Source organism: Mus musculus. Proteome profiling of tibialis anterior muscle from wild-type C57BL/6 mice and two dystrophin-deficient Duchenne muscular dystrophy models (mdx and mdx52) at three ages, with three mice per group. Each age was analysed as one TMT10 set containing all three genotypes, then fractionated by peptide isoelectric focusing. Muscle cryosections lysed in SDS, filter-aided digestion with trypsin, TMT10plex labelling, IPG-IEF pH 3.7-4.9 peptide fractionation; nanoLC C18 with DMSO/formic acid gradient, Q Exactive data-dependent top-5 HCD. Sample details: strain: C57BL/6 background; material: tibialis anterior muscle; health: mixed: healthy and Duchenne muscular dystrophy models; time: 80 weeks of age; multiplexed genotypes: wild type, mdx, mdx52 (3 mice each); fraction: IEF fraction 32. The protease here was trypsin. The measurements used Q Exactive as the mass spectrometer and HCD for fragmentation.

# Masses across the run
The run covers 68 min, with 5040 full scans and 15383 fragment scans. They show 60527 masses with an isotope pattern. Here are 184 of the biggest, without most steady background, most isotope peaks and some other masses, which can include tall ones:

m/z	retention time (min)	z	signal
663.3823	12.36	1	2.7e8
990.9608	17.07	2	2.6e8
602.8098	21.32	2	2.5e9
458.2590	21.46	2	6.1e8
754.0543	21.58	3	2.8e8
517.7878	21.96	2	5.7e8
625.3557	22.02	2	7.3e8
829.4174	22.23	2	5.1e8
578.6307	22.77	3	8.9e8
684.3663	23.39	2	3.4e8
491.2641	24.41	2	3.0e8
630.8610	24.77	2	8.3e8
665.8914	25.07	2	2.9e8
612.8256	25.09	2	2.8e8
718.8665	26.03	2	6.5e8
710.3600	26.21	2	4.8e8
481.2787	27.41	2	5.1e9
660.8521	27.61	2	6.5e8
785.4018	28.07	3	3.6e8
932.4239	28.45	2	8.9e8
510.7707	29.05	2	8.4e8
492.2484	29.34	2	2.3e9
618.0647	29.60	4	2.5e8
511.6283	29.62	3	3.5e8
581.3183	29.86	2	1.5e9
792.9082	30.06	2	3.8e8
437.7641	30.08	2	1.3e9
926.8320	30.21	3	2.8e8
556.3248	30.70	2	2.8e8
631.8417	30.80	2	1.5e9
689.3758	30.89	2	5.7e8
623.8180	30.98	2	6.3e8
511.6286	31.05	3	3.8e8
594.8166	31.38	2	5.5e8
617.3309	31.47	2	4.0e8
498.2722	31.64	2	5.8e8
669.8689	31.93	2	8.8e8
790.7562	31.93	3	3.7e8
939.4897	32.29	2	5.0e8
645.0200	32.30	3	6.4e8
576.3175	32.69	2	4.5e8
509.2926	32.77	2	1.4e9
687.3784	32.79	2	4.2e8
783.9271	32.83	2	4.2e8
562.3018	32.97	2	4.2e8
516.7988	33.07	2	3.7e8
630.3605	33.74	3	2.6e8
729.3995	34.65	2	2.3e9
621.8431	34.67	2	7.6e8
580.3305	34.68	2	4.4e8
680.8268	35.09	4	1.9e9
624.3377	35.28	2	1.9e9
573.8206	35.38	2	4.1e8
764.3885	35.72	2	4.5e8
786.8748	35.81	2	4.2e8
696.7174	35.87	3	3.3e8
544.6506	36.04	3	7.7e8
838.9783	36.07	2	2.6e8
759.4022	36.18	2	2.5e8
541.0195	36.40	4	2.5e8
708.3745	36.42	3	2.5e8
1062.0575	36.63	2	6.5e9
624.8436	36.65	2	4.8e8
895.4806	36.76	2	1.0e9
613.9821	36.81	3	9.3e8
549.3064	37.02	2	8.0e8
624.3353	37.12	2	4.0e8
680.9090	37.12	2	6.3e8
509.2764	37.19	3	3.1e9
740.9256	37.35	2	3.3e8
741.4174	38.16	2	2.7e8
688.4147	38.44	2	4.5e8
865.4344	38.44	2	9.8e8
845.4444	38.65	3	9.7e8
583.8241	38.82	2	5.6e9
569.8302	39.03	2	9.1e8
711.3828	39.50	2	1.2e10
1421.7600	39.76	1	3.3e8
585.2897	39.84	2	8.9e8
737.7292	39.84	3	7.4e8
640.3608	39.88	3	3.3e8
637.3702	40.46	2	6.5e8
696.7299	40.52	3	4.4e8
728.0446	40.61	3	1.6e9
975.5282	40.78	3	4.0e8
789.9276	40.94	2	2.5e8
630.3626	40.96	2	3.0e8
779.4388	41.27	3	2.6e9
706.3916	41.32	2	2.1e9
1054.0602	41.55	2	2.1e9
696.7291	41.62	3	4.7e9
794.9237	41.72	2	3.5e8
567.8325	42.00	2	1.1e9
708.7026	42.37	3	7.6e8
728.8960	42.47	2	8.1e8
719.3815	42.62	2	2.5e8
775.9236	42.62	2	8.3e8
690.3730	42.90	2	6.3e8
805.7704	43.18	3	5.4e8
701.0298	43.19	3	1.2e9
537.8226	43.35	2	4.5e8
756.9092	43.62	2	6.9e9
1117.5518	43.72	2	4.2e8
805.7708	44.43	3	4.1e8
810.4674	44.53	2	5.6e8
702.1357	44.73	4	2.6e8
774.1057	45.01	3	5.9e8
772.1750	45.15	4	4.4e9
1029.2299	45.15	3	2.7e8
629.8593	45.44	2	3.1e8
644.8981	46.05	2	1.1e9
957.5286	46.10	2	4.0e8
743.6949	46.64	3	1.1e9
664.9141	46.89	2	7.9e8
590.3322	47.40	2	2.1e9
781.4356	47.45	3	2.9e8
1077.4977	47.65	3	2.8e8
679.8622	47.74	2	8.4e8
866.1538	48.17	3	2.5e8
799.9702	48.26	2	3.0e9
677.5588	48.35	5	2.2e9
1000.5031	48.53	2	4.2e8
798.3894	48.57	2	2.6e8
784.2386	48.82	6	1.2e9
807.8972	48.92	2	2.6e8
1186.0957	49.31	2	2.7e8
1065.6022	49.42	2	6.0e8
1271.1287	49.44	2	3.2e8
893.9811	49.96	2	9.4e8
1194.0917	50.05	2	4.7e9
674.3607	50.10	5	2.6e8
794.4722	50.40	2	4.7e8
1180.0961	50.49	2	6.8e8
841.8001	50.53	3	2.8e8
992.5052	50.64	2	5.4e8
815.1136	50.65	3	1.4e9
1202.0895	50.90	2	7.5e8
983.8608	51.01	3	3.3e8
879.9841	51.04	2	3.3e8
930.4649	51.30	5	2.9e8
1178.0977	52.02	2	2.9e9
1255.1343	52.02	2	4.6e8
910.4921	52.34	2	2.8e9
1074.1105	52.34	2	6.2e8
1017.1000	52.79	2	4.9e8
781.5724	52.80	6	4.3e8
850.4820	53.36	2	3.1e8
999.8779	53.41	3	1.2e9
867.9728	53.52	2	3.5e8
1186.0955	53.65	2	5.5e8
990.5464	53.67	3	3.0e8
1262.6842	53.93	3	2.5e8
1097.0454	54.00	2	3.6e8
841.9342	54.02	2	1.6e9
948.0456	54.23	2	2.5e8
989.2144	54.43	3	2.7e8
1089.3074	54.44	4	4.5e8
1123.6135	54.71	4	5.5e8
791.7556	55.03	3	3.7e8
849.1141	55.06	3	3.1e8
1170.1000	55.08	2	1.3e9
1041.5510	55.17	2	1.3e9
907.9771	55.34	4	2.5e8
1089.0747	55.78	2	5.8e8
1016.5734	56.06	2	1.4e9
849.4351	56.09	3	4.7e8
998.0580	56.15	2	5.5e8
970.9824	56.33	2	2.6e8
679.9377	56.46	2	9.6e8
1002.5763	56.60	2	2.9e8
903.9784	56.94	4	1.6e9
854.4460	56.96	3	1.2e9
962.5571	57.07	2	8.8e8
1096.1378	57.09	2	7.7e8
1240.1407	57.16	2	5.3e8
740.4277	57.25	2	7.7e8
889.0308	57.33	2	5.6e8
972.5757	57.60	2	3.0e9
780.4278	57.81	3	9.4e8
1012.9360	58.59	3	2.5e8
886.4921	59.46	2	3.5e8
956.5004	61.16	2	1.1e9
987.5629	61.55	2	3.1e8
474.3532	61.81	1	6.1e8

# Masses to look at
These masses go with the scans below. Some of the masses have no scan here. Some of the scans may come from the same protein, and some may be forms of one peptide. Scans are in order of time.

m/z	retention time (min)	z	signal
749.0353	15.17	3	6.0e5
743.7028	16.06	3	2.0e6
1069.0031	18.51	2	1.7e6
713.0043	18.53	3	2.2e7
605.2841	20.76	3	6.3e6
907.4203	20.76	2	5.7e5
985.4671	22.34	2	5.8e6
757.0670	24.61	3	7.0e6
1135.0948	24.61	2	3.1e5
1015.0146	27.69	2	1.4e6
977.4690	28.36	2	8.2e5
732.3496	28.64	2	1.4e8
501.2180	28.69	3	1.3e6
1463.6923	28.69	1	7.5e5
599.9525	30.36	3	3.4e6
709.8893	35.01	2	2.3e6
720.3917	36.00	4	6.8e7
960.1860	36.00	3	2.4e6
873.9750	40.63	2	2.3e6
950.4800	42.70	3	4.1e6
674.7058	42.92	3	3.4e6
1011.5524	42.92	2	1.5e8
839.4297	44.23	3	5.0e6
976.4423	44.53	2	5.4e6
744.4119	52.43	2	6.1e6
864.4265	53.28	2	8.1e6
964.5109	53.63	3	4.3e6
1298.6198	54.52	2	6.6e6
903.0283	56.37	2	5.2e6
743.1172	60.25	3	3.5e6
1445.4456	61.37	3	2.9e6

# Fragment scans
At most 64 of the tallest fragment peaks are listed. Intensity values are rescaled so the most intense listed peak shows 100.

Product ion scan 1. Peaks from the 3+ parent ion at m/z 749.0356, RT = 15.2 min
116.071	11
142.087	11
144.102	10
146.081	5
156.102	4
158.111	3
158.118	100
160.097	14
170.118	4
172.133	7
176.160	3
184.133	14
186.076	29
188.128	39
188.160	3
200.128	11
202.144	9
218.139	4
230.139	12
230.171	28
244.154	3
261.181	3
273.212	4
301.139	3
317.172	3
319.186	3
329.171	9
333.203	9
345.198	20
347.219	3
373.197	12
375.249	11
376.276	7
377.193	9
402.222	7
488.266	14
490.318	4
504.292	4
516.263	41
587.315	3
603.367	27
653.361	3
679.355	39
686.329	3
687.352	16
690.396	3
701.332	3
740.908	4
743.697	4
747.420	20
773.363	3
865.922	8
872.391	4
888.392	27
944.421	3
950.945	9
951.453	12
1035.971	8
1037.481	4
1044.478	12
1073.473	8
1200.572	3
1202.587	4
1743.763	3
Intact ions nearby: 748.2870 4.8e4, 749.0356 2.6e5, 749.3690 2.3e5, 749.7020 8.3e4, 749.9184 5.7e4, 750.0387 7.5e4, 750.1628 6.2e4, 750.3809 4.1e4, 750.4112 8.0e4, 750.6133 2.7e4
Peak identities:
230.17	intact tag
345.20	b1
376.28	y1
402.22	b2
488.27	a3
490.32	y3
516.26	b3
603.37	y4
679.36	y12++
686.33	b5
690.40	y5
747.42	y6
773.36	b6
888.39	b7
950.95	y18++
951.45	y18++ isotope
1073.47	b9
Suggested sequence: (+229.16)-DGNP(+15.99)GSDGQPGRDGSP(+15.99)GGK(+229.16)
Chance of being right: 0.75

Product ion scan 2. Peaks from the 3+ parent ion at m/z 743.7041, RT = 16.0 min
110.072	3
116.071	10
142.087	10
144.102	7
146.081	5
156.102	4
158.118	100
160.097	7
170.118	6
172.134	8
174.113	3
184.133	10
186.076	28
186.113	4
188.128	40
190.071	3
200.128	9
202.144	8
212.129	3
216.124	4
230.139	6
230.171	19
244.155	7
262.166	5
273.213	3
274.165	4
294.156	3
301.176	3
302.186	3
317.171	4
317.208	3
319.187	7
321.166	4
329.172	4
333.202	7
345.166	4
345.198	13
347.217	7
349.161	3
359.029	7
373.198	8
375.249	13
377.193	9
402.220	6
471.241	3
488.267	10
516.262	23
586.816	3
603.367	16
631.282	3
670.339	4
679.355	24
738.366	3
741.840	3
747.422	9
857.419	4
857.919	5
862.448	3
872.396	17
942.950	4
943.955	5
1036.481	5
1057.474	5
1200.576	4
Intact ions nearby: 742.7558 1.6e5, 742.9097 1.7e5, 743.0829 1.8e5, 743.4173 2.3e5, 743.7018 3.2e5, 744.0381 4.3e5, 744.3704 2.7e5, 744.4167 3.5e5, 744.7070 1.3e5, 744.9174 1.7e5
Peak identities:
230.17	intact tag
302.19	y4++
345.20	b1
402.22	b2
488.27	a3
516.26	b3
586.82	y10++
603.37	y4
670.34	b5
679.36	y12++
741.84	b13++
747.42	y6
857.42	y16++
857.92	y16++ isotope
862.45	y7
872.40	b7
942.95	y18++
1057.47	b9
Suggested sequence: (+229.16)-DGNPGSDGQPGRDGSP(+15.99)GGK(+229.16)
Chance of being right: 0.70

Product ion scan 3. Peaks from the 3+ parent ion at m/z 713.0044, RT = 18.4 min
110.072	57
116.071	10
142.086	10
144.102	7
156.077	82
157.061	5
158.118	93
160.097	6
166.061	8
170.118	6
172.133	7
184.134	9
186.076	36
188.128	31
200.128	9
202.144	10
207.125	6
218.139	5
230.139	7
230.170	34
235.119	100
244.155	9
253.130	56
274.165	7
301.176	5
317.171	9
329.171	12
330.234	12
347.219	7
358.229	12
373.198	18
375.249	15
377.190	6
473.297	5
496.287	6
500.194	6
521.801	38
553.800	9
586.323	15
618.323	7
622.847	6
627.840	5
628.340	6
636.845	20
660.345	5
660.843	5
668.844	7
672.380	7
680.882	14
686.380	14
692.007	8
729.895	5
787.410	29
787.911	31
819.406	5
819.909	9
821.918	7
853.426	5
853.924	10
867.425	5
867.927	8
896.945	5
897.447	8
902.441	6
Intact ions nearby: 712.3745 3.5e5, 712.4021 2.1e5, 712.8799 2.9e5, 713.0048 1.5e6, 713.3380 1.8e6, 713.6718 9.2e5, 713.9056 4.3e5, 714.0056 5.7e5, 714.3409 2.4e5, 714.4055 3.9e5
Peak identities:
110.07	immonium H
156.08	y1
230.17	intact tag
235.12	y2-H2O
253.13	y2
330.23	a1
358.23	b1
496.29	b4++
500.19	y4
553.80	b5++
618.32	b6++
668.84	b7++
819.41	b10++
819.91	b10++ isotope
Suggested sequence: (+229.16)-QM(+15.99)EK(+229.16)DETVSDC(+57.02)SPH
Chance of being right: 0.99

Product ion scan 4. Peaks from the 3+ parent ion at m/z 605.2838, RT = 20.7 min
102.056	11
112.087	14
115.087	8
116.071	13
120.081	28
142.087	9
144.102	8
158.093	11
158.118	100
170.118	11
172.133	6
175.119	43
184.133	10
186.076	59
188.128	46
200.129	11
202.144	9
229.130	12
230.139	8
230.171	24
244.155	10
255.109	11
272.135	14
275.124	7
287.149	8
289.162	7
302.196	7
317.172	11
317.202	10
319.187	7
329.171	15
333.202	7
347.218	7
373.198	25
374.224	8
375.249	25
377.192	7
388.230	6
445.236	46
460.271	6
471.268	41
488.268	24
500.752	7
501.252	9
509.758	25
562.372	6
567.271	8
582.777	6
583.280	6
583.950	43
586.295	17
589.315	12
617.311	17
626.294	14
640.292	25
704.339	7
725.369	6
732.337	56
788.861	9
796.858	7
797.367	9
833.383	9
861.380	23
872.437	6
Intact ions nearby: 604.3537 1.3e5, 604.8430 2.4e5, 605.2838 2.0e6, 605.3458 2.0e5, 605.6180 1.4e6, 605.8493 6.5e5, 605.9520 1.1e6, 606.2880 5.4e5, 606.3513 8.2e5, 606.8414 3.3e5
Peak identities:
102.06	immonium E
112.09	immonium R-NH3
120.08	immonium F
158.09	y1-NH3
175.12	y1
230.17	intact tag
272.14	y2-NH3
289.16	y2
317.20	b1
374.22	b2
388.23	y3
460.27	a3
471.27	y4-CH4SO
488.27	b3
582.78	b8++
583.28	b8++ isotope
583.95	parent-CH4SO+++
586.30	y5-CH4SO
589.32	a4
617.31	b4
640.29	b9++
704.34	a5
732.34	b5
833.38	a6
861.38	b6
Suggested sequence: (+229.16)-SGNEDEFRDM(+15.99)VNR
Chance of being right: 0.99

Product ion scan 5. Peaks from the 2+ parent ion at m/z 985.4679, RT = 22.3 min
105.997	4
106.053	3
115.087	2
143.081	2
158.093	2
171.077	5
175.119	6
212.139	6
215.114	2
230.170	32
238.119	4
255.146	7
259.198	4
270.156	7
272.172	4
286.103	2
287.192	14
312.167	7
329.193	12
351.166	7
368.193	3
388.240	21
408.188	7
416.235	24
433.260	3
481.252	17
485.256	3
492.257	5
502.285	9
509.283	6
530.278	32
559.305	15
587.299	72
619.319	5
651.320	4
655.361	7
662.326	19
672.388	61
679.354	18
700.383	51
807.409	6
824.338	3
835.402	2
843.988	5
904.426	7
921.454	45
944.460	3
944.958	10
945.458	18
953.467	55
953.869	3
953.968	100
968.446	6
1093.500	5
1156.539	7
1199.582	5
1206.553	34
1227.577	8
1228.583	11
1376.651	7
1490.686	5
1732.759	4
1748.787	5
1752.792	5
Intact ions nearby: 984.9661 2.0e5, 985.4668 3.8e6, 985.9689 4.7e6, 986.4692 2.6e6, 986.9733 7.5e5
Peak identities:
158.09	y1-NH3
175.12	y1
230.17	intact tag
255.15	y2-NH3
259.20	a1
272.17	y2
286.10	int(P(+15.99)GD)
287.19	b1
312.17	y3-NH3
329.19	y3
388.24	a2
416.24	b2
502.29	a3
509.28	y5-CH4SO
530.28	b3
559.31	a4
587.30	b4
672.39	a5
679.35	y7-CH4SO
700.38	b5
807.41	y9-CH4SO
921.45	y10-CH4SO
953.47	parent-CH4SO++
953.97	parent-CH4SO++ isotope
968.45	b8-NH3
1093.50	y12-CH4SO
1156.54	b10
1199.58	a11
1206.55	y13-CH4SO
1227.58	b11
1228.58	b11 isotope
1376.65	y15-CH4SO
Suggested sequence: (+229.16)-GENGLP(+15.99)GDNGAP(+15.99)GPM(+15.99)GPR
Chance of being right: 0.55
Alternative assignments: (+229.16)-GENGLP(+15.99)GDNGAP(+15.99)GP(+15.99)MGPR - 0.10
The fragments leave the site open.

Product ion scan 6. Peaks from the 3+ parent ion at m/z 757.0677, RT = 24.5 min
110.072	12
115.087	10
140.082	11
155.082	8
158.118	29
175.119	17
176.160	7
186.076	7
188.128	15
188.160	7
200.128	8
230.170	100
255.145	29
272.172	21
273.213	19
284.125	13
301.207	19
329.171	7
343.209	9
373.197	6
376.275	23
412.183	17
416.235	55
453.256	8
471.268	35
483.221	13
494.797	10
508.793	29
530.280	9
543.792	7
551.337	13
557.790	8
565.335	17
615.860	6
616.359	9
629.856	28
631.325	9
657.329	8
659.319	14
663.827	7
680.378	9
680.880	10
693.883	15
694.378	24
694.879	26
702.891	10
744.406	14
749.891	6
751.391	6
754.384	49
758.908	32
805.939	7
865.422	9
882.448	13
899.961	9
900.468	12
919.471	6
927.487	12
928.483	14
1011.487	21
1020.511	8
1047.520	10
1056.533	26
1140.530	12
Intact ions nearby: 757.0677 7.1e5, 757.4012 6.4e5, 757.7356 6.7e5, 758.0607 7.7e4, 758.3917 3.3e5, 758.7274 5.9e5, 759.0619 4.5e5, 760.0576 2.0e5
Peak identities:
155.08	int(PG)
175.12	y1
230.17	intact tag
255.15	y2-NH3
272.17	y2
273.21	a1
284.13	int(PGE)
301.21	b1
329.17	y6++
343.21	y3
412.18	int(EQPG)
416.24	b2
453.26	y4-H2O
471.27	y4
483.22	int(PGEQA)
508.79	b5++
530.28	b3
565.34	b6++
629.86	b7++
631.33	a4
657.33	y6
659.32	b4
694.38	b8++
694.88	b8++ isotope
749.89	b9-NH3++
751.39	parent-NH3+++
754.38	y7
805.94	y12++
865.42	y8-NH3
882.45	y8
899.96	b12++
900.47	b12++ isotope
927.49	y14++
1011.49	y9
1140.53	y10
Suggested sequence: (+229.16)-ADNEK(+229.16)LEEQPGEQAPR
Chance of being right: 0.99

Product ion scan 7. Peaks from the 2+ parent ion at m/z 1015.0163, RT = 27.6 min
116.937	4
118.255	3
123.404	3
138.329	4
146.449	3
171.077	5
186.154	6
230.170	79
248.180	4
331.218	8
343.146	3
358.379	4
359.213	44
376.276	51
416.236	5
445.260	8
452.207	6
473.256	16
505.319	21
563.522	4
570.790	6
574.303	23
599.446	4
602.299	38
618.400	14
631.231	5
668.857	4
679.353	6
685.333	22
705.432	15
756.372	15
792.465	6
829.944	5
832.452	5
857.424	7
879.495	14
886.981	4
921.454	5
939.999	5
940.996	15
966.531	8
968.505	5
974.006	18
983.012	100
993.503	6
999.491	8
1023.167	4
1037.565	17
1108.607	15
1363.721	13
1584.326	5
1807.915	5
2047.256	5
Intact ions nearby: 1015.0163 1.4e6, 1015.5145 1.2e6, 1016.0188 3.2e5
Peak identities:
230.17	intact tag
331.22	a1
359.21	b1
376.28	y1
445.26	a2
473.26	b2
505.32	y2
574.30	a3
602.30	b3
618.40	y3
685.33	b4-CH4SO
705.43	y4
756.37	b5-CH4SO
792.47	y5
857.42	b6-CH4SO
879.50	y6
966.53	y7
983.01	parent-CH4SO++
999.49	b8-CH4SO
1037.57	y8
1108.61	y9
1363.72	y12-CH4SO
Suggested sequence: (+229.16)-ENEM(+15.99)ATAASSSSLEK(+229.16)
Chance of being right: 0.99

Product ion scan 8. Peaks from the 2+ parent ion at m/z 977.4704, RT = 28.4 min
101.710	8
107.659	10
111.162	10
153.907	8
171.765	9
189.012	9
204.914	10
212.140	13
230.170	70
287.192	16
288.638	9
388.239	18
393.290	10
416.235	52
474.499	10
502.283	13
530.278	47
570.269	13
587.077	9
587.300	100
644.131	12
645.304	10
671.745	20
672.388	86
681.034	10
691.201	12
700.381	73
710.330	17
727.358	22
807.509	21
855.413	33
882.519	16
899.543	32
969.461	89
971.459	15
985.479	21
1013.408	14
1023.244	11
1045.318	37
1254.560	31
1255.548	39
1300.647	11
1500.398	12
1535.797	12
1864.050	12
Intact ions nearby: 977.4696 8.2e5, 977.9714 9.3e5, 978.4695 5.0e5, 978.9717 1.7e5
Peak identities:
230.17	intact tag
287.19	b1
388.24	a2
416.24	b2
502.28	a3
530.28	b3
570.27	b4-NH3
587.30	b4
672.39	a5
700.38	b5
710.33	y7-NH3
727.36	y7
855.41	y9
969.46	y10
985.48	b8
1254.56	y13
Suggested sequence: (+229.16)-GENGLP(+15.99)GDNGAP(+15.99)GPMGPR
Chance of being right: 0.20
Alternative assignments: (+229.16)-GENGLP(+15.99)GDNGAPGPM(+15.99)GPR - 0.15
The fragments leave the site open.

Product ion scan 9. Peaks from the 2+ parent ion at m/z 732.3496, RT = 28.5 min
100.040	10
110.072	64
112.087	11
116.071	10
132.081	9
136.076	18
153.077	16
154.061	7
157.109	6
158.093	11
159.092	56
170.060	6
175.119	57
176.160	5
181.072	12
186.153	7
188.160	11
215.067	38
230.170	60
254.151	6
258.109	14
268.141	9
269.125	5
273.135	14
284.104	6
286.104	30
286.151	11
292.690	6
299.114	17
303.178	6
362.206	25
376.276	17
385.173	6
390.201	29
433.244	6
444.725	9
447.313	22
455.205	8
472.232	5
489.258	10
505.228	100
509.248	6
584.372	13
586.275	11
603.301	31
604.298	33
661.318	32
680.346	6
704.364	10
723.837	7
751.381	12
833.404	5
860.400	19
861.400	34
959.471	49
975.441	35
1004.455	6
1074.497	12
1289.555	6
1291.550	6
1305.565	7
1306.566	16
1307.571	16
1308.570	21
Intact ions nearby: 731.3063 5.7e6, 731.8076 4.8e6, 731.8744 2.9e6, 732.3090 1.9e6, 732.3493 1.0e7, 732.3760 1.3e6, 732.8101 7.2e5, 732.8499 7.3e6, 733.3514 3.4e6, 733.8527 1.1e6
Peak identities:
112.09	immonium R-NH3
157.11	y1-H2O
158.09	y1-NH3
159.09	immonium W
175.12	y1
230.17	intact tag
258.11	int(GAE)
286.15	y2-NH3
303.18	y2
362.21	a1
390.20	b1
472.23	y3-NH3
489.26	y3
505.23	b2
603.30	y4
604.30	b3
661.32	b4
723.84	parent-NH3++
833.40	a6
860.40	y7
861.40	b6
959.47	y8
975.44	b7
1074.50	y9
Suggested sequence: (+229.16)-C(+57.02)DVGAENWQR
Chance of being right: 0.99

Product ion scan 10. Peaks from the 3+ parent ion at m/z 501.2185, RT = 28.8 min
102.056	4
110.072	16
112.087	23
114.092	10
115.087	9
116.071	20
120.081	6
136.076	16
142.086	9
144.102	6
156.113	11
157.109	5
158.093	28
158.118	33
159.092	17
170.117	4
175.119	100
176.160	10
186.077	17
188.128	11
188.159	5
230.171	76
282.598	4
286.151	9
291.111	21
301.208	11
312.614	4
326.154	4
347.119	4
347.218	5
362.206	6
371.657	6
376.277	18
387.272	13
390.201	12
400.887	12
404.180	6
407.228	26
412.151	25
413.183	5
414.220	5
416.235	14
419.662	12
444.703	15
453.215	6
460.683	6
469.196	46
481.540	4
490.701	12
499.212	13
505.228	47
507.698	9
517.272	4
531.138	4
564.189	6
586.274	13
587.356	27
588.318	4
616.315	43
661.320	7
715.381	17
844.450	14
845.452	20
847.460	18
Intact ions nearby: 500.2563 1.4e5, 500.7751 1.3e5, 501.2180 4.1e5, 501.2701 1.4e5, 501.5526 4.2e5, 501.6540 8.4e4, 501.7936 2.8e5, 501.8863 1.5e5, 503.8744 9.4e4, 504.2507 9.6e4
Peak identities:
112.09	immonium R-NH3
157.11	y1-H2O
158.09	y1-NH3
159.09	immonium W
175.12	y1
230.17	intact tag
286.15	y2-NH3
362.21	a1
390.20	b1
490.70	y8-NH3++
499.21	y8++
505.23	b2
661.32	b4
Suggested sequence: (+229.16)-C(+57.02)DVGAENWQR, carrying a calcium ion in place of two protons (+37.947 Da) at an undetermined site
Chance of being right: 0.40

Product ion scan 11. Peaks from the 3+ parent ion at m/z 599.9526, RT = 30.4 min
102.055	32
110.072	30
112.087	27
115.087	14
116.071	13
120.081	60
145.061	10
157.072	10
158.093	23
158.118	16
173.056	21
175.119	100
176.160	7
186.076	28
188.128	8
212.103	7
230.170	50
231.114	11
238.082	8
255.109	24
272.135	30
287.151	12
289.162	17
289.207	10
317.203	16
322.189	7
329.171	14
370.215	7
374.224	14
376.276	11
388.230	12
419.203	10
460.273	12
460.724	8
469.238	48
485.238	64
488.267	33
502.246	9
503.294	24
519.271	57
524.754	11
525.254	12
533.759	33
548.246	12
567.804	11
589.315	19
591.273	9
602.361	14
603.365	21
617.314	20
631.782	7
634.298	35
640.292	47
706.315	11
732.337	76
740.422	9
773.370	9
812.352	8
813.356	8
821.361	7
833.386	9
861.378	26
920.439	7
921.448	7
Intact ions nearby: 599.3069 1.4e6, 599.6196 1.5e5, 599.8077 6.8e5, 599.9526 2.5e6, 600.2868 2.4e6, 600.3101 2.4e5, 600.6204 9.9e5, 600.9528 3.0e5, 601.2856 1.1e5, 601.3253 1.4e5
Compared with scan 4, this peptide measures about 15.99 Da lighter. Shared peaks include scan 4's b3, b4, b5, b6, b9++, y1, y2 and y3.
Peak identities:
102.06	immonium E
112.09	immonium R-NH3
120.08	immonium F
158.09	y1-NH3
175.12	y1
230.17	intact tag
272.14	y2-NH3
289.16	y2
289.21	a1
317.20	b1
374.22	b2
388.23	y3
419.20	int(FRD)
460.27	a3
460.72	y7-NH3++
469.24	y7++
488.27	b3
502.25	y4-NH3
519.27	y4
524.75	y8-H2O++
525.25	y8-H2O++ isotope
533.76	y8++
548.25	int(DEFR)
589.32	a4
591.27	y9++
617.31	b4
631.78	b9-NH3++
634.30	y5
640.29	b9++
732.34	b5
773.37	y6-NH3
833.39	a6
861.38	b6
920.44	y7-NH3
921.45	y7-NH3 isotope
Suggested sequence: (+229.16)-SGNEDEFRDMVNR
Chance of being right: 0.99

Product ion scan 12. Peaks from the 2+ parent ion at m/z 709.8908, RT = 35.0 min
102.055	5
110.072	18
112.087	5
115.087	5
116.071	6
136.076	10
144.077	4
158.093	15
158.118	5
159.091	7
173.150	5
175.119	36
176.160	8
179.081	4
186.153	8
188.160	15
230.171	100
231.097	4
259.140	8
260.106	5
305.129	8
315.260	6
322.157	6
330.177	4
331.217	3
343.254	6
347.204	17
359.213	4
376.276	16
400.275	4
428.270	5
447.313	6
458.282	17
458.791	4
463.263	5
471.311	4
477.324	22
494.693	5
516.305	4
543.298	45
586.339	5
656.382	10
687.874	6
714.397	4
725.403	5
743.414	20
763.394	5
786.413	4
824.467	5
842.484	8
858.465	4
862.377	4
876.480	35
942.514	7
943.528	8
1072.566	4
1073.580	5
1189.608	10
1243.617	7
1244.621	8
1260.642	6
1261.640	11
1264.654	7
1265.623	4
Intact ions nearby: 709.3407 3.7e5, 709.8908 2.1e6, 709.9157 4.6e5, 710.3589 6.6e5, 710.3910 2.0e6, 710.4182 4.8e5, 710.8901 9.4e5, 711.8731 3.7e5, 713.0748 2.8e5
Peak identities:
102.06	immonium E
112.09	immonium R-NH3
158.09	y1-NH3
175.12	y1
230.17	intact tag
259.14	y2-NH3
330.18	y3-NH3
347.20	y3
400.28	a2
428.27	b2
543.30	b3
656.38	b4
725.40	b5-H2O
743.41	b5
763.39	y7
824.47	b6-H2O
842.48	b6
858.47	y8-H2O
876.48	y8
943.53	b7
1072.57	b8
Suggested sequence: (+229.16)-PTDLSVTEATR
Chance of being right: 0.99

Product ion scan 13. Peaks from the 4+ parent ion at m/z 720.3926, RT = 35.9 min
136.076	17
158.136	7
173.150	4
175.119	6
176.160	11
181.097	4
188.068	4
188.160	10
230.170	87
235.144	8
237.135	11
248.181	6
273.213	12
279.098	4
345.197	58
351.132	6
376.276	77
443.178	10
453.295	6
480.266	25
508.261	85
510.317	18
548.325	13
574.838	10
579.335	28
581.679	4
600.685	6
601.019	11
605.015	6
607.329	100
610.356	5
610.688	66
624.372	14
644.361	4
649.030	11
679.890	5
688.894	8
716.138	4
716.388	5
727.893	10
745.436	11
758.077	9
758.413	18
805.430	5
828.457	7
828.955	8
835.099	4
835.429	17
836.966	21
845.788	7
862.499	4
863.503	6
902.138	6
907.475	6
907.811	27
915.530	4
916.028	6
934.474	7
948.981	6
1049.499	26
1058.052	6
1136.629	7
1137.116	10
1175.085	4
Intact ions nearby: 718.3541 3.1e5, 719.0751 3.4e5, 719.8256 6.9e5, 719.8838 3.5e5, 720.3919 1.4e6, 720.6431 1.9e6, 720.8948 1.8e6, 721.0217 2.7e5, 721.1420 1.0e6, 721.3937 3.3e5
Peak identities:
136.08	immonium Y
230.17	intact tag
345.20	b1
376.28	y1
443.18	int(PTED)
453.30	y4++
480.27	a2
508.26	b2
510.32	y5++
548.33	y3
574.84	y6++
579.34	a3
581.68	y11+++
607.33	b3
610.69	y12+++
624.37	y7++
644.36	int(NK(+229.16)GD)
649.03	y13+++
679.89	y8-H2O++
688.89	y8++
716.14	parent-NH3++++
716.39	parent-NH3++++ isotope
745.44	y9++
758.08	y16+++
758.41	y16+++ isotope
805.43	b5
835.10	b18+++
863.50	y11-NH3++
915.53	y12++
916.03	y12++ isotope
934.47	b6
1049.50	b7
Suggested sequence: (+229.16)-DYVPTEDSPRLEVENK(+229.16)GDK(+229.16)
Chance of being right: 0.99

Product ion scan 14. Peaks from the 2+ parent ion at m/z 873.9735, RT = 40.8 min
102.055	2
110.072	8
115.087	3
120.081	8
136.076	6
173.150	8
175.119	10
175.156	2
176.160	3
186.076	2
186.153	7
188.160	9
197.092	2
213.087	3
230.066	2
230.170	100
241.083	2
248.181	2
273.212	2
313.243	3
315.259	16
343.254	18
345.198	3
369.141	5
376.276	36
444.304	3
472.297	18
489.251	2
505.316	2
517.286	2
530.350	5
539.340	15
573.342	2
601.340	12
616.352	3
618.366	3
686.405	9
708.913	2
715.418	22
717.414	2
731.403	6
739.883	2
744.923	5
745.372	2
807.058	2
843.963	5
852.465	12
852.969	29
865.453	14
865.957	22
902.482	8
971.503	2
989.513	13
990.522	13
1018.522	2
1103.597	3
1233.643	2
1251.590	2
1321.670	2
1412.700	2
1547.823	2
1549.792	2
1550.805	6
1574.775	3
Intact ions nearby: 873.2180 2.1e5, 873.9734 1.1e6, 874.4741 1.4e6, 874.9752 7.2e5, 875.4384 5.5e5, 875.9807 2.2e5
Peak identities:
102.06	immonium E
120.08	immonium F
136.08	immonium Y
230.17	intact tag
315.26	a1
343.25	b1
376.28	y1
444.30	a2
472.30	b2
539.34	y2
573.34	a3
601.34	b3
686.41	y3
902.48	y5
971.50	y6-H2O
989.51	y6
990.52	y6 isotope
Suggested sequence: (+229.16)-LEERSSEFYK(+229.16) isolated at M+1
Chance of being right: 0.90

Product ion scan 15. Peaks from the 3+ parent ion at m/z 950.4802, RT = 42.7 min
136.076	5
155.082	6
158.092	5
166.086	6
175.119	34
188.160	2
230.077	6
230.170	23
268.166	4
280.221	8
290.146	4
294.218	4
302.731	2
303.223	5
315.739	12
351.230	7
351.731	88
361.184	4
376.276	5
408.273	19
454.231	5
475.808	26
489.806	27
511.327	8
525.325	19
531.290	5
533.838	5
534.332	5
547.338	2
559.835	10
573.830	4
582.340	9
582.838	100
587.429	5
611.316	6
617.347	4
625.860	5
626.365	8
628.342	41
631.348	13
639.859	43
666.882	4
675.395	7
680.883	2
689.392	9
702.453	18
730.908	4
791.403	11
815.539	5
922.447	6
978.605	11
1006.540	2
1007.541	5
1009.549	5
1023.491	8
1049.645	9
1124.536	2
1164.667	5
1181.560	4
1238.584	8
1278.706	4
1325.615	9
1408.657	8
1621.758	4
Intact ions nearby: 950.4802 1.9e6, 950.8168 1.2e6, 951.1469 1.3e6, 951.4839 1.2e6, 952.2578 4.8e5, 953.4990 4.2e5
Peak identities:
136.08	immonium Y
155.08	int(PG)
158.09	y1-NH3
175.12	y1
230.08	int(N(+0.98)N)
230.17	intact tag
268.17	int(PGI)
290.15	y2
294.22	b1++
351.73	b2++
361.18	y3
408.27	b3++
454.23	int(PGIAD)
489.81	b4++
525.33	b5++
531.29	y5
573.83	b6-H2O++
582.84	b6++
587.43	b1
611.32	y6-NH3
628.34	y6
631.35	b7-NH3++
639.86	b7++
680.88	b8-NH3++
689.39	b8++
702.45	b2
791.40	y7
815.54	b3
922.45	y8
978.61	b4
1023.49	y9
1049.65	b5
1124.54	y10
1164.67	b6
1181.56	y11
1238.58	y12
1278.71	b7
1325.62	y13
1408.66	y14-CH4SO
1621.76	y16-CH4SO
Suggested sequence: (+229.16)-K(+229.16)DLYAN(+0.98)NVM(+15.99)SGGTTMYPGIADR
Chance of being right: 0.98

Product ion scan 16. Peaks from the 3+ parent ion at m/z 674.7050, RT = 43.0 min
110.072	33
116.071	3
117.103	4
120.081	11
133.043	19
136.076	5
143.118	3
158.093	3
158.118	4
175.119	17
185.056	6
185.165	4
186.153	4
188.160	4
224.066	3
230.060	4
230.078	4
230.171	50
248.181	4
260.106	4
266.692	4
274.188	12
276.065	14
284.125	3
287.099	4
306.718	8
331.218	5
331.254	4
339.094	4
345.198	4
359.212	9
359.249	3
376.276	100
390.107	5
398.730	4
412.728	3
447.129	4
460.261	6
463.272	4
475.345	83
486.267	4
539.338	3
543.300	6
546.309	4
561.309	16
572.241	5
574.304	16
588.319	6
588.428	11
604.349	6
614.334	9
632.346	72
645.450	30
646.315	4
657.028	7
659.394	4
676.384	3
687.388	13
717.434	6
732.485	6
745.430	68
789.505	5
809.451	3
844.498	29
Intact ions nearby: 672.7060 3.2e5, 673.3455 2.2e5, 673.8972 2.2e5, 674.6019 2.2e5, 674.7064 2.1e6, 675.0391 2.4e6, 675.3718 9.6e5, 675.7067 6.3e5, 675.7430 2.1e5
Peak identities:
133.04	immonium C(cam)
230.08	int(DN)
230.17	intact tag
260.11	int(VC(+57.02))
276.07	int(C(+57.02)D)
287.10	int(DNG)
331.22	a1
359.21	b1
359.25	y1-NH3
376.28	y1
390.11	int(C(+57.02)DN)
447.13	int(C(+57.02)DNG)
460.26	b2
475.35	y2
543.30	b3-H2O
561.31	b3
588.43	y3
604.35	a4
614.33	b4-H2O
632.35	b4
645.45	y4
717.43	a5
732.49	y5
745.43	b5
789.51	y6
844.50	b6
Suggested sequence: (+229.16)-ETTALVC(+57.02)DNGSGLVK(+229.16)
Chance of being right: 0.99

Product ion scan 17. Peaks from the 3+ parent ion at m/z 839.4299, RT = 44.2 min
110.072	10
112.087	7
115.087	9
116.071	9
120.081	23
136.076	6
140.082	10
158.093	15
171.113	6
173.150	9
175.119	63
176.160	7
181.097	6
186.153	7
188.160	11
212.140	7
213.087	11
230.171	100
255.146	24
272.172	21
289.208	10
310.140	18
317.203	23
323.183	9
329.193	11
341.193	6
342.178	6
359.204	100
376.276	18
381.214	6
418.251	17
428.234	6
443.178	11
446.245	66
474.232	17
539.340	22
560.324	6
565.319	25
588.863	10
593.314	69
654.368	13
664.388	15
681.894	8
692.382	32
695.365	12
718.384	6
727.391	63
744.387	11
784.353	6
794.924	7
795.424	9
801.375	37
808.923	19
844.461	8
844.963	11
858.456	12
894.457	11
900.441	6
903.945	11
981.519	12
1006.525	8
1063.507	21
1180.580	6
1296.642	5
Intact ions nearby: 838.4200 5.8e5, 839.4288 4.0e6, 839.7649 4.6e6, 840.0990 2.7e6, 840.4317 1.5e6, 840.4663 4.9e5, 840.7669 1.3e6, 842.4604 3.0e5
Peak identities:
112.09	immonium R-NH3
120.08	immonium F
136.08	immonium Y
158.09	y1-NH3
175.12	y1
230.17	intact tag
255.15	y2-NH3
272.17	y2
289.21	a1
317.20	b1
341.19	y3-H2O
342.18	y3-NH3
359.20	y3
418.25	a2
428.23	b2-H2O
443.18	int(PTED)
446.25	b2
474.23	y4
560.32	int(SK(+229.16)D)
565.32	a3
593.31	b3
664.39	a4
692.38	b4
718.38	b8-H2O++
727.39	b8++
784.35	y7-NH3
801.38	y7
808.92	b9++
858.46	b10++
894.46	b5
900.44	y8
903.95	y13-H2O++
1063.51	y9
Suggested sequence: (+229.16)-SEFVW(+15.99)SK(+229.16)DYVPTEDSPR
Chance of being right: 0.90

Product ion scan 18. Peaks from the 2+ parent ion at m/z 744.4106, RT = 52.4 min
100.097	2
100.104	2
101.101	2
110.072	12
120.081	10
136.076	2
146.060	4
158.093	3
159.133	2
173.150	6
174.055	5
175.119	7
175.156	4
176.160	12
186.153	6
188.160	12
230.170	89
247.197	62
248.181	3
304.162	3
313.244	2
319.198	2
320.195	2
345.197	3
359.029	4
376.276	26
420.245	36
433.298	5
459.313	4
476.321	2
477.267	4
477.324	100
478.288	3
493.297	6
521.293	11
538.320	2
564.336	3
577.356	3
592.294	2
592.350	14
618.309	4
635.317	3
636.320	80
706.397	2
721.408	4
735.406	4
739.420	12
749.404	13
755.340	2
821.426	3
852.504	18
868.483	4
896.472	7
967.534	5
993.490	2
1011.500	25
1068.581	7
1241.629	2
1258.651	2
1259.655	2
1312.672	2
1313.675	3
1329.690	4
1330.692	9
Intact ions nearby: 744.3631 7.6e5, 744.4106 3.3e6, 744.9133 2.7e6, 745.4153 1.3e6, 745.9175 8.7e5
Peak identities:
120.08	immonium F
230.17	intact tag
376.28	y1
420.25	b1
459.31	y2-H2O
477.32	y2
493.30	a2
521.29	b2
592.35	y3
618.31	b3-H2O
636.32	b3
721.41	y4-H2O
735.41	parent-H2O++
739.42	y4
749.40	b4
852.50	y5
868.48	a5
896.47	b5
967.53	y6
993.49	b6-H2O
1011.50	b6
1068.58	y7
Suggested sequence: (+229.16)-W(+3.99)TDLFDTK(+229.16)
Chance of being right: 0.90

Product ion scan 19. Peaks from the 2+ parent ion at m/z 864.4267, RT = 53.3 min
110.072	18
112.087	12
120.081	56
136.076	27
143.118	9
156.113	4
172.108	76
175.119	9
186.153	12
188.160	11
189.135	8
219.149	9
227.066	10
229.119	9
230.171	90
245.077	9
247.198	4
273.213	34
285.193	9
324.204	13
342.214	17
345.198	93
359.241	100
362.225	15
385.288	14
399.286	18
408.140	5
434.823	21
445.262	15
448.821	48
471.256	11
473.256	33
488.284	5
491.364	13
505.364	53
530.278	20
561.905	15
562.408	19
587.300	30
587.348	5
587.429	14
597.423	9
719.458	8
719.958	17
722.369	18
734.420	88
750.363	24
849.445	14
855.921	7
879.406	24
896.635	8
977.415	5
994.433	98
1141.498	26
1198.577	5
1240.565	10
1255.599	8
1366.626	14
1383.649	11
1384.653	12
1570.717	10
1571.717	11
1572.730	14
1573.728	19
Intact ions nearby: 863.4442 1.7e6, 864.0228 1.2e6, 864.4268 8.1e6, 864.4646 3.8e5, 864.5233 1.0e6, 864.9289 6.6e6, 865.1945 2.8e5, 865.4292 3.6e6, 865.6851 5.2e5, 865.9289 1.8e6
Peak identities:
120.08	immonium F
136.08	immonium Y
172.11	y1-NH3
189.14	y1
227.07	int(ED-H2O)
229.12	int(VE)
230.17	intact tag
245.08	int(ED)
285.19	y2-NH3
342.21	y3-NH3
345.20	b1
359.24	y3
408.14	int(YED)
445.26	a2
471.26	y4-NH3
473.26	b2
488.28	y4
530.28	b3
587.30	b4
587.35	y5
722.37	a5
734.42	y6
750.36	b5
849.45	y7
855.92	parent-NH3++
879.41	b6
977.42	b7-NH3
994.43	b7
1141.50	b8
1198.58	y10
1240.57	b9
1255.60	y11
1366.63	y12-NH3
1383.65	y12
1384.65	y12 isotope
Suggested sequence: (+229.16)-DQGGYEDFVEGLR(+14.02)
Chance of being right: 0.90

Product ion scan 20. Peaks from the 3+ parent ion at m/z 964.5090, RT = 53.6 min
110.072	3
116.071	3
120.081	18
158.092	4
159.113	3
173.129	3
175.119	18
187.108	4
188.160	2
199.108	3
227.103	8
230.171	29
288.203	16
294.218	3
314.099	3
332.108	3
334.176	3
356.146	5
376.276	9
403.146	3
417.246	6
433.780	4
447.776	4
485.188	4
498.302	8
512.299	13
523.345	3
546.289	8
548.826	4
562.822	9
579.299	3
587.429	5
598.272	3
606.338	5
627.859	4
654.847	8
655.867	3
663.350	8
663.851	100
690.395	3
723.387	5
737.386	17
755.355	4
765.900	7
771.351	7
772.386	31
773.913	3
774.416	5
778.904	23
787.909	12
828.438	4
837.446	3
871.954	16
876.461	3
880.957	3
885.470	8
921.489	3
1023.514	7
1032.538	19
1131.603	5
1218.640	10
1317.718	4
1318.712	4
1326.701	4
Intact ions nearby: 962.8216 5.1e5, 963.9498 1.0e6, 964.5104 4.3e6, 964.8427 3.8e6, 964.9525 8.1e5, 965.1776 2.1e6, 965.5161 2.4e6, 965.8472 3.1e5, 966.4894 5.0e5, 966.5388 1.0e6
Peak identities:
120.08	immonium F
158.09	y1-NH3
159.11	int(VS-CO)
175.12	y1
187.11	int(VS)
199.11	int(PE-CO)
227.10	int(PE)
230.17	intact tag
288.20	y2
294.22	b1++
334.18	int(SVF)
356.15	int(PEE)
417.25	y3
447.78	b4++
485.19	int(PEEE)
512.30	b5++
546.29	y4
562.82	b6++
587.43	b1
598.27	int(PEEEL)
606.34	b7++
654.85	b8-H2O++
663.85	b8++
737.39	b9++
755.36	y6-NH3
772.39	y6
774.42	y13-H2O++
778.90	b10-H2O++
787.91	b10++
828.44	b11-H2O++
837.45	b11++
871.95	b12-H2O++
880.96	b12++
885.47	y7
921.49	b13-H2O++
1032.54	y8
1131.60	y9
1218.64	y10
1317.72	y11
1318.71	y11 isotope
1326.70	b8
Suggested sequence: (+229.16)-K(+229.16)YGSETSDFTVSVFIPEEELR
Chance of being right: 0.99

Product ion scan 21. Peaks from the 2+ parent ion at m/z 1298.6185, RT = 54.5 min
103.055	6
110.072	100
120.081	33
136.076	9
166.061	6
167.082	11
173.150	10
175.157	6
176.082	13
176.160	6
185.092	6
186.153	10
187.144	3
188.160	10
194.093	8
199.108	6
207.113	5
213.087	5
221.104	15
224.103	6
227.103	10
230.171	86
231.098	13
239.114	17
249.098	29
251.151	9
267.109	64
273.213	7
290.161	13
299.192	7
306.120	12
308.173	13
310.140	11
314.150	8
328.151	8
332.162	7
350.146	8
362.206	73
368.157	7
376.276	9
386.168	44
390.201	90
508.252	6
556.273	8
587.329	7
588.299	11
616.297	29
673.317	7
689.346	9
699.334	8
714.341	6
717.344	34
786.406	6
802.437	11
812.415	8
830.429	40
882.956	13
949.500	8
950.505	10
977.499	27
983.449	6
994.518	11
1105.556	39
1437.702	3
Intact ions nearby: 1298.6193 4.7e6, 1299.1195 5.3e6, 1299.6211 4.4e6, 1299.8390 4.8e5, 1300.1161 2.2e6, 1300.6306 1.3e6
Peak identities:
110.07	immonium H
120.08	immonium F
167.08	int(PS-H2O)
185.09	int(PS)
199.11	int(PE-CO)
227.10	int(PE)
230.17	intact tag
231.10	y2-H2O
239.11	int(HE-CO)
249.10	int(HE-H2O)
251.15	int(IH)
267.11	int(HE)
308.17	int(GIH)
310.14	int(PET-H2O)
314.15	int(PSF-H2O)
328.15	int(PET)
332.16	int(PSF)
362.21	a1
368.16	y3-H2O
386.17	y3
390.20	b1
556.27	y5
588.30	a3
616.30	b3
689.35	a4
699.33	b4-H2O
714.34	y7
717.34	b4
802.44	a5
812.42	b5-H2O
830.43	b5
949.50	a6
950.51	a6 isotope
977.50	b6
983.45	y10-CH4SO
1105.56	b7
Suggested sequence: (+229.16)-C(+57.02)PETLFQPSFIGM(+15.99)ESAGIHET
Chance of being right: 0.85
Alternative assignments: (+229.16)-C(+57.02)PETLFQP(+15.99)SFIGMESAGIHET - 0.05
The fragments leave the site open.

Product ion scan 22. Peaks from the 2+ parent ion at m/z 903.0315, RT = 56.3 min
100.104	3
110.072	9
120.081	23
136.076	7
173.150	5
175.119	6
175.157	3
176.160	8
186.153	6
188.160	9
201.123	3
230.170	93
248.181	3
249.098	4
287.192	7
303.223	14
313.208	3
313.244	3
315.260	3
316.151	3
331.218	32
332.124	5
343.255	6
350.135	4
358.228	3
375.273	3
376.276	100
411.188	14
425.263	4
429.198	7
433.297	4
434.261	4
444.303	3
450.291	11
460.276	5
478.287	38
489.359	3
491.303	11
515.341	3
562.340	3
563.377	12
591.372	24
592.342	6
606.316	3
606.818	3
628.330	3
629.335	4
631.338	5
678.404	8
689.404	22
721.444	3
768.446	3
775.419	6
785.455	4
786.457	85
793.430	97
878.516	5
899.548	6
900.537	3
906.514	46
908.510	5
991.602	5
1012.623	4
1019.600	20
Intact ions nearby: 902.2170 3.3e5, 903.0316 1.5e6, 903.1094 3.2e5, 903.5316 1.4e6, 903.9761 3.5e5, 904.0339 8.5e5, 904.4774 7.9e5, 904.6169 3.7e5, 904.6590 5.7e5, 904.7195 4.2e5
Peak identities:
120.08	immonium F
201.12	int(IS)
230.17	intact tag
303.22	a1
316.15	int(ISD)
331.22	b1
376.28	y1
411.19	int(PPTD)
450.29	a2
460.28	b2-H2O
478.29	b2
491.30	y2
563.38	a3
591.37	b3
678.40	b4
689.40	y4
768.45	y5-H2O
775.42	b5-H2O
786.46	y5
793.43	b5
878.52	a6
899.55	y6
906.51	b6
991.60	a7
1012.62	y7
1019.60	b7
Suggested sequence: (+229.16)-TFISDLLPPTDK(+229.16)
Chance of being right: 0.99

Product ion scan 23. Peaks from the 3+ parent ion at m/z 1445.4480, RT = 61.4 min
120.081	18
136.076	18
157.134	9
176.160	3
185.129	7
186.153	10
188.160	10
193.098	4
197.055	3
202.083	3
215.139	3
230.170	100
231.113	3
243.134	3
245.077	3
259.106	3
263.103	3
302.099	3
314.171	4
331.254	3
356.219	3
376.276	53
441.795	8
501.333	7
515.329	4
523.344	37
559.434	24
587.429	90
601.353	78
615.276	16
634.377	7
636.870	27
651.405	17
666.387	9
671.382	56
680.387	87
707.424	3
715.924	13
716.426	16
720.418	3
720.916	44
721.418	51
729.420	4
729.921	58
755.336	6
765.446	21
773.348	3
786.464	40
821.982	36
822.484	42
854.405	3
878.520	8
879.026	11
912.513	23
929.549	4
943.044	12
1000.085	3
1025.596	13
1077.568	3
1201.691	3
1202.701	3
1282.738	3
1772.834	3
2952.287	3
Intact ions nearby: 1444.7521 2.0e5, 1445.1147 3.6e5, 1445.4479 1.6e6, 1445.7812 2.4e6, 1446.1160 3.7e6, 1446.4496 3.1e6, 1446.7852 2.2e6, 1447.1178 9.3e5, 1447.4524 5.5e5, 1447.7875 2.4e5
Peak identities:
120.08	immonium F
136.08	immonium Y
157.13	int(IA-CO)
185.13	int(IA)
202.08	int(NS)
215.14	int(LE-CO)
230.17	intact tag
243.13	int(LE)
245.08	int(DE)
263.10	int(FD)
302.10	int(DEG)
314.17	int(ALE)
356.22	int(LEL)
376.28	y1
441.80	b4++
515.33	b5++
523.34	y2
559.43	a1
587.43	b1
601.35	b7++
615.28	int(PPTFGD)
634.38	y3-NH3
636.87	b8++
651.41	y3
671.38	b9-H2O++
680.39	b9++
720.92	b10-H2O++
721.42	b10-H2O++ isotope
729.92	b10++
765.45	y4
786.46	b11++
821.98	b12++
822.48	b12++ isotope
878.52	b13++
879.03	b13++ isotope
912.51	y5
943.04	b14++
1025.60	y6
1201.69	b7
1202.70	b7 isotope
1282.74	y9
Suggested sequence: (+229.16)-K(+229.16)PPTFGDASVIALELLNSGYEFDEGSIIFNQFK(+229.16)
Chance of being right: 0.99

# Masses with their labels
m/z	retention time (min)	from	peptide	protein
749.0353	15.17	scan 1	(+229.16)-DGNP(+15.99)GSDGQPGRDGSP(+15.99)GGK(+229.16) (uncertain)	Col3a1, if the peptide is right
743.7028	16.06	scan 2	(+229.16)-DGNPGSDGQPGRDGSP(+15.99)GGK(+229.16) (uncertain)	Col3a1, if the peptide is right
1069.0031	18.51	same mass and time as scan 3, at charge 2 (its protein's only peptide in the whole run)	(+229.16)-QM(+15.99)EK(+229.16)DETVSDC(+57.02)SPH	Capzb (rests on one peptide)
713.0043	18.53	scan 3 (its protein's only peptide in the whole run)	(+229.16)-QM(+15.99)EK(+229.16)DETVSDC(+57.02)SPH	Capzb (rests on one peptide)
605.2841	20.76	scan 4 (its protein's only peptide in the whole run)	(+229.16)-SGNEDEFRDM(+15.99)VNR	Amy1 (rests on one peptide)
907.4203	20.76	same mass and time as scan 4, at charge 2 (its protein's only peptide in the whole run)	(+229.16)-SGNEDEFRDM(+15.99)VNR	Amy1 (rests on one peptide)
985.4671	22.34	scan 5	(+229.16)-GENGLP(+15.99)GDNGAP(+15.99)GPM(+15.99)GPR (uncertain)	Col3a1, if the peptide is right
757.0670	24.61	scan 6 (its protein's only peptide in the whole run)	(+229.16)-ADNEK(+229.16)LEEQPGEQAPR	Hdgfl2 (rests on one peptide)
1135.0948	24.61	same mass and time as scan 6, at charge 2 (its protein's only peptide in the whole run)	(+229.16)-ADNEK(+229.16)LEEQPGEQAPR	Hdgfl2 (rests on one peptide)
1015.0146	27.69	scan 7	(+229.16)-ENEM(+15.99)ATAASSSSLEK(+229.16)	Acta1 (or a close relative)
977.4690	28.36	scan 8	(+229.16)-GENGLP(+15.99)GDNGAP(+15.99)GPMGPR (only a guess)	Col3a1, if the peptide is right
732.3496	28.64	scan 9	(+229.16)-C(+57.02)DVGAENWQR	Myom1
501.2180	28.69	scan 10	(+229.16)-C(+57.02)DVGAENWQR, carrying a calcium ion in place of two protons (+37.947 Da) at an undetermined site (only a guess)	Myom1, if the peptide is right
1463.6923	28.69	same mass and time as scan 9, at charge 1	(+229.16)-C(+57.02)DVGAENWQR	Myom1
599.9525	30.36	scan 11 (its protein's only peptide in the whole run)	(+229.16)-SGNEDEFRDMVNR	Amy1 (rests on one peptide)
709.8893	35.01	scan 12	(+229.16)-PTDLSVTEATR	Myom1
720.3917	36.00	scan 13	(+229.16)-DYVPTEDSPRLEVENK(+229.16)GDK(+229.16)	Myom1
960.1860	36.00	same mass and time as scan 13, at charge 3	(+229.16)-DYVPTEDSPRLEVENK(+229.16)GDK(+229.16)	Myom1
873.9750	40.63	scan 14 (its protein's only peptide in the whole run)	(+229.16)-LEERSSEFYK(+229.16) isolated at M+1	Chchd3 (rests on one peptide)
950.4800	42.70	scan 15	(+229.16)-K(+229.16)DLYAN(+0.98)NVM(+15.99)SGGTTMYPGIADR	Acta1
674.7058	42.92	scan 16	(+229.16)-ETTALVC(+57.02)DNGSGLVK(+229.16)	Acta1 (or a close relative)
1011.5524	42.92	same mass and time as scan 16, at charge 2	(+229.16)-ETTALVC(+57.02)DNGSGLVK(+229.16)	Acta1 (or a close relative)
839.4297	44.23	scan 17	(+229.16)-SEFVW(+15.99)SK(+229.16)DYVPTEDSPR	Myom1
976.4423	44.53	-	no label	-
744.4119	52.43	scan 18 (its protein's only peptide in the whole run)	(+229.16)-W(+3.99)TDLFDTK(+229.16)	Tpp2 (rests on one peptide)
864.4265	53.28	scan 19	(+229.16)-DQGGYEDFVEGLR(+14.02)	Myl1
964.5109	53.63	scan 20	(+229.16)-K(+229.16)YGSETSDFTVSVFIPEEELR	Myom1
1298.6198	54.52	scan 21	(+229.16)-C(+57.02)PETLFQPSFIGM(+15.99)ESAGIHET (site uncertain)	Acta1 (or a close relative)
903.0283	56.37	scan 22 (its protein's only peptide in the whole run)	(+229.16)-TFISDLLPPTDK(+229.16)	Heatr3 (rests on one peptide)
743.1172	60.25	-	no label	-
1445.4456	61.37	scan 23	(+229.16)-K(+229.16)PPTFGDASVIALELLNSGYEFDEGSIIFNQFK(+229.16)	Atp5f1c

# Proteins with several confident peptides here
- Scans 7, 15, 16 and 21: 4 peptides of Actin, alpha skeletal muscle (Acta1, P68134). These scans cover residues 6-20, 226-240, 259-279 and 293-314 of its 377 residues. 3 of the peptides could also come from a close relative.
- Scans 9, 12, 13, 17 and 20: 5 peptides of Myomesin-1 (Myom1, Q62234). These scans cover residues 621-631, 656-665, 1149-1174 and 1633-1653 of its 1667 residues. Scan 10 may belong here too.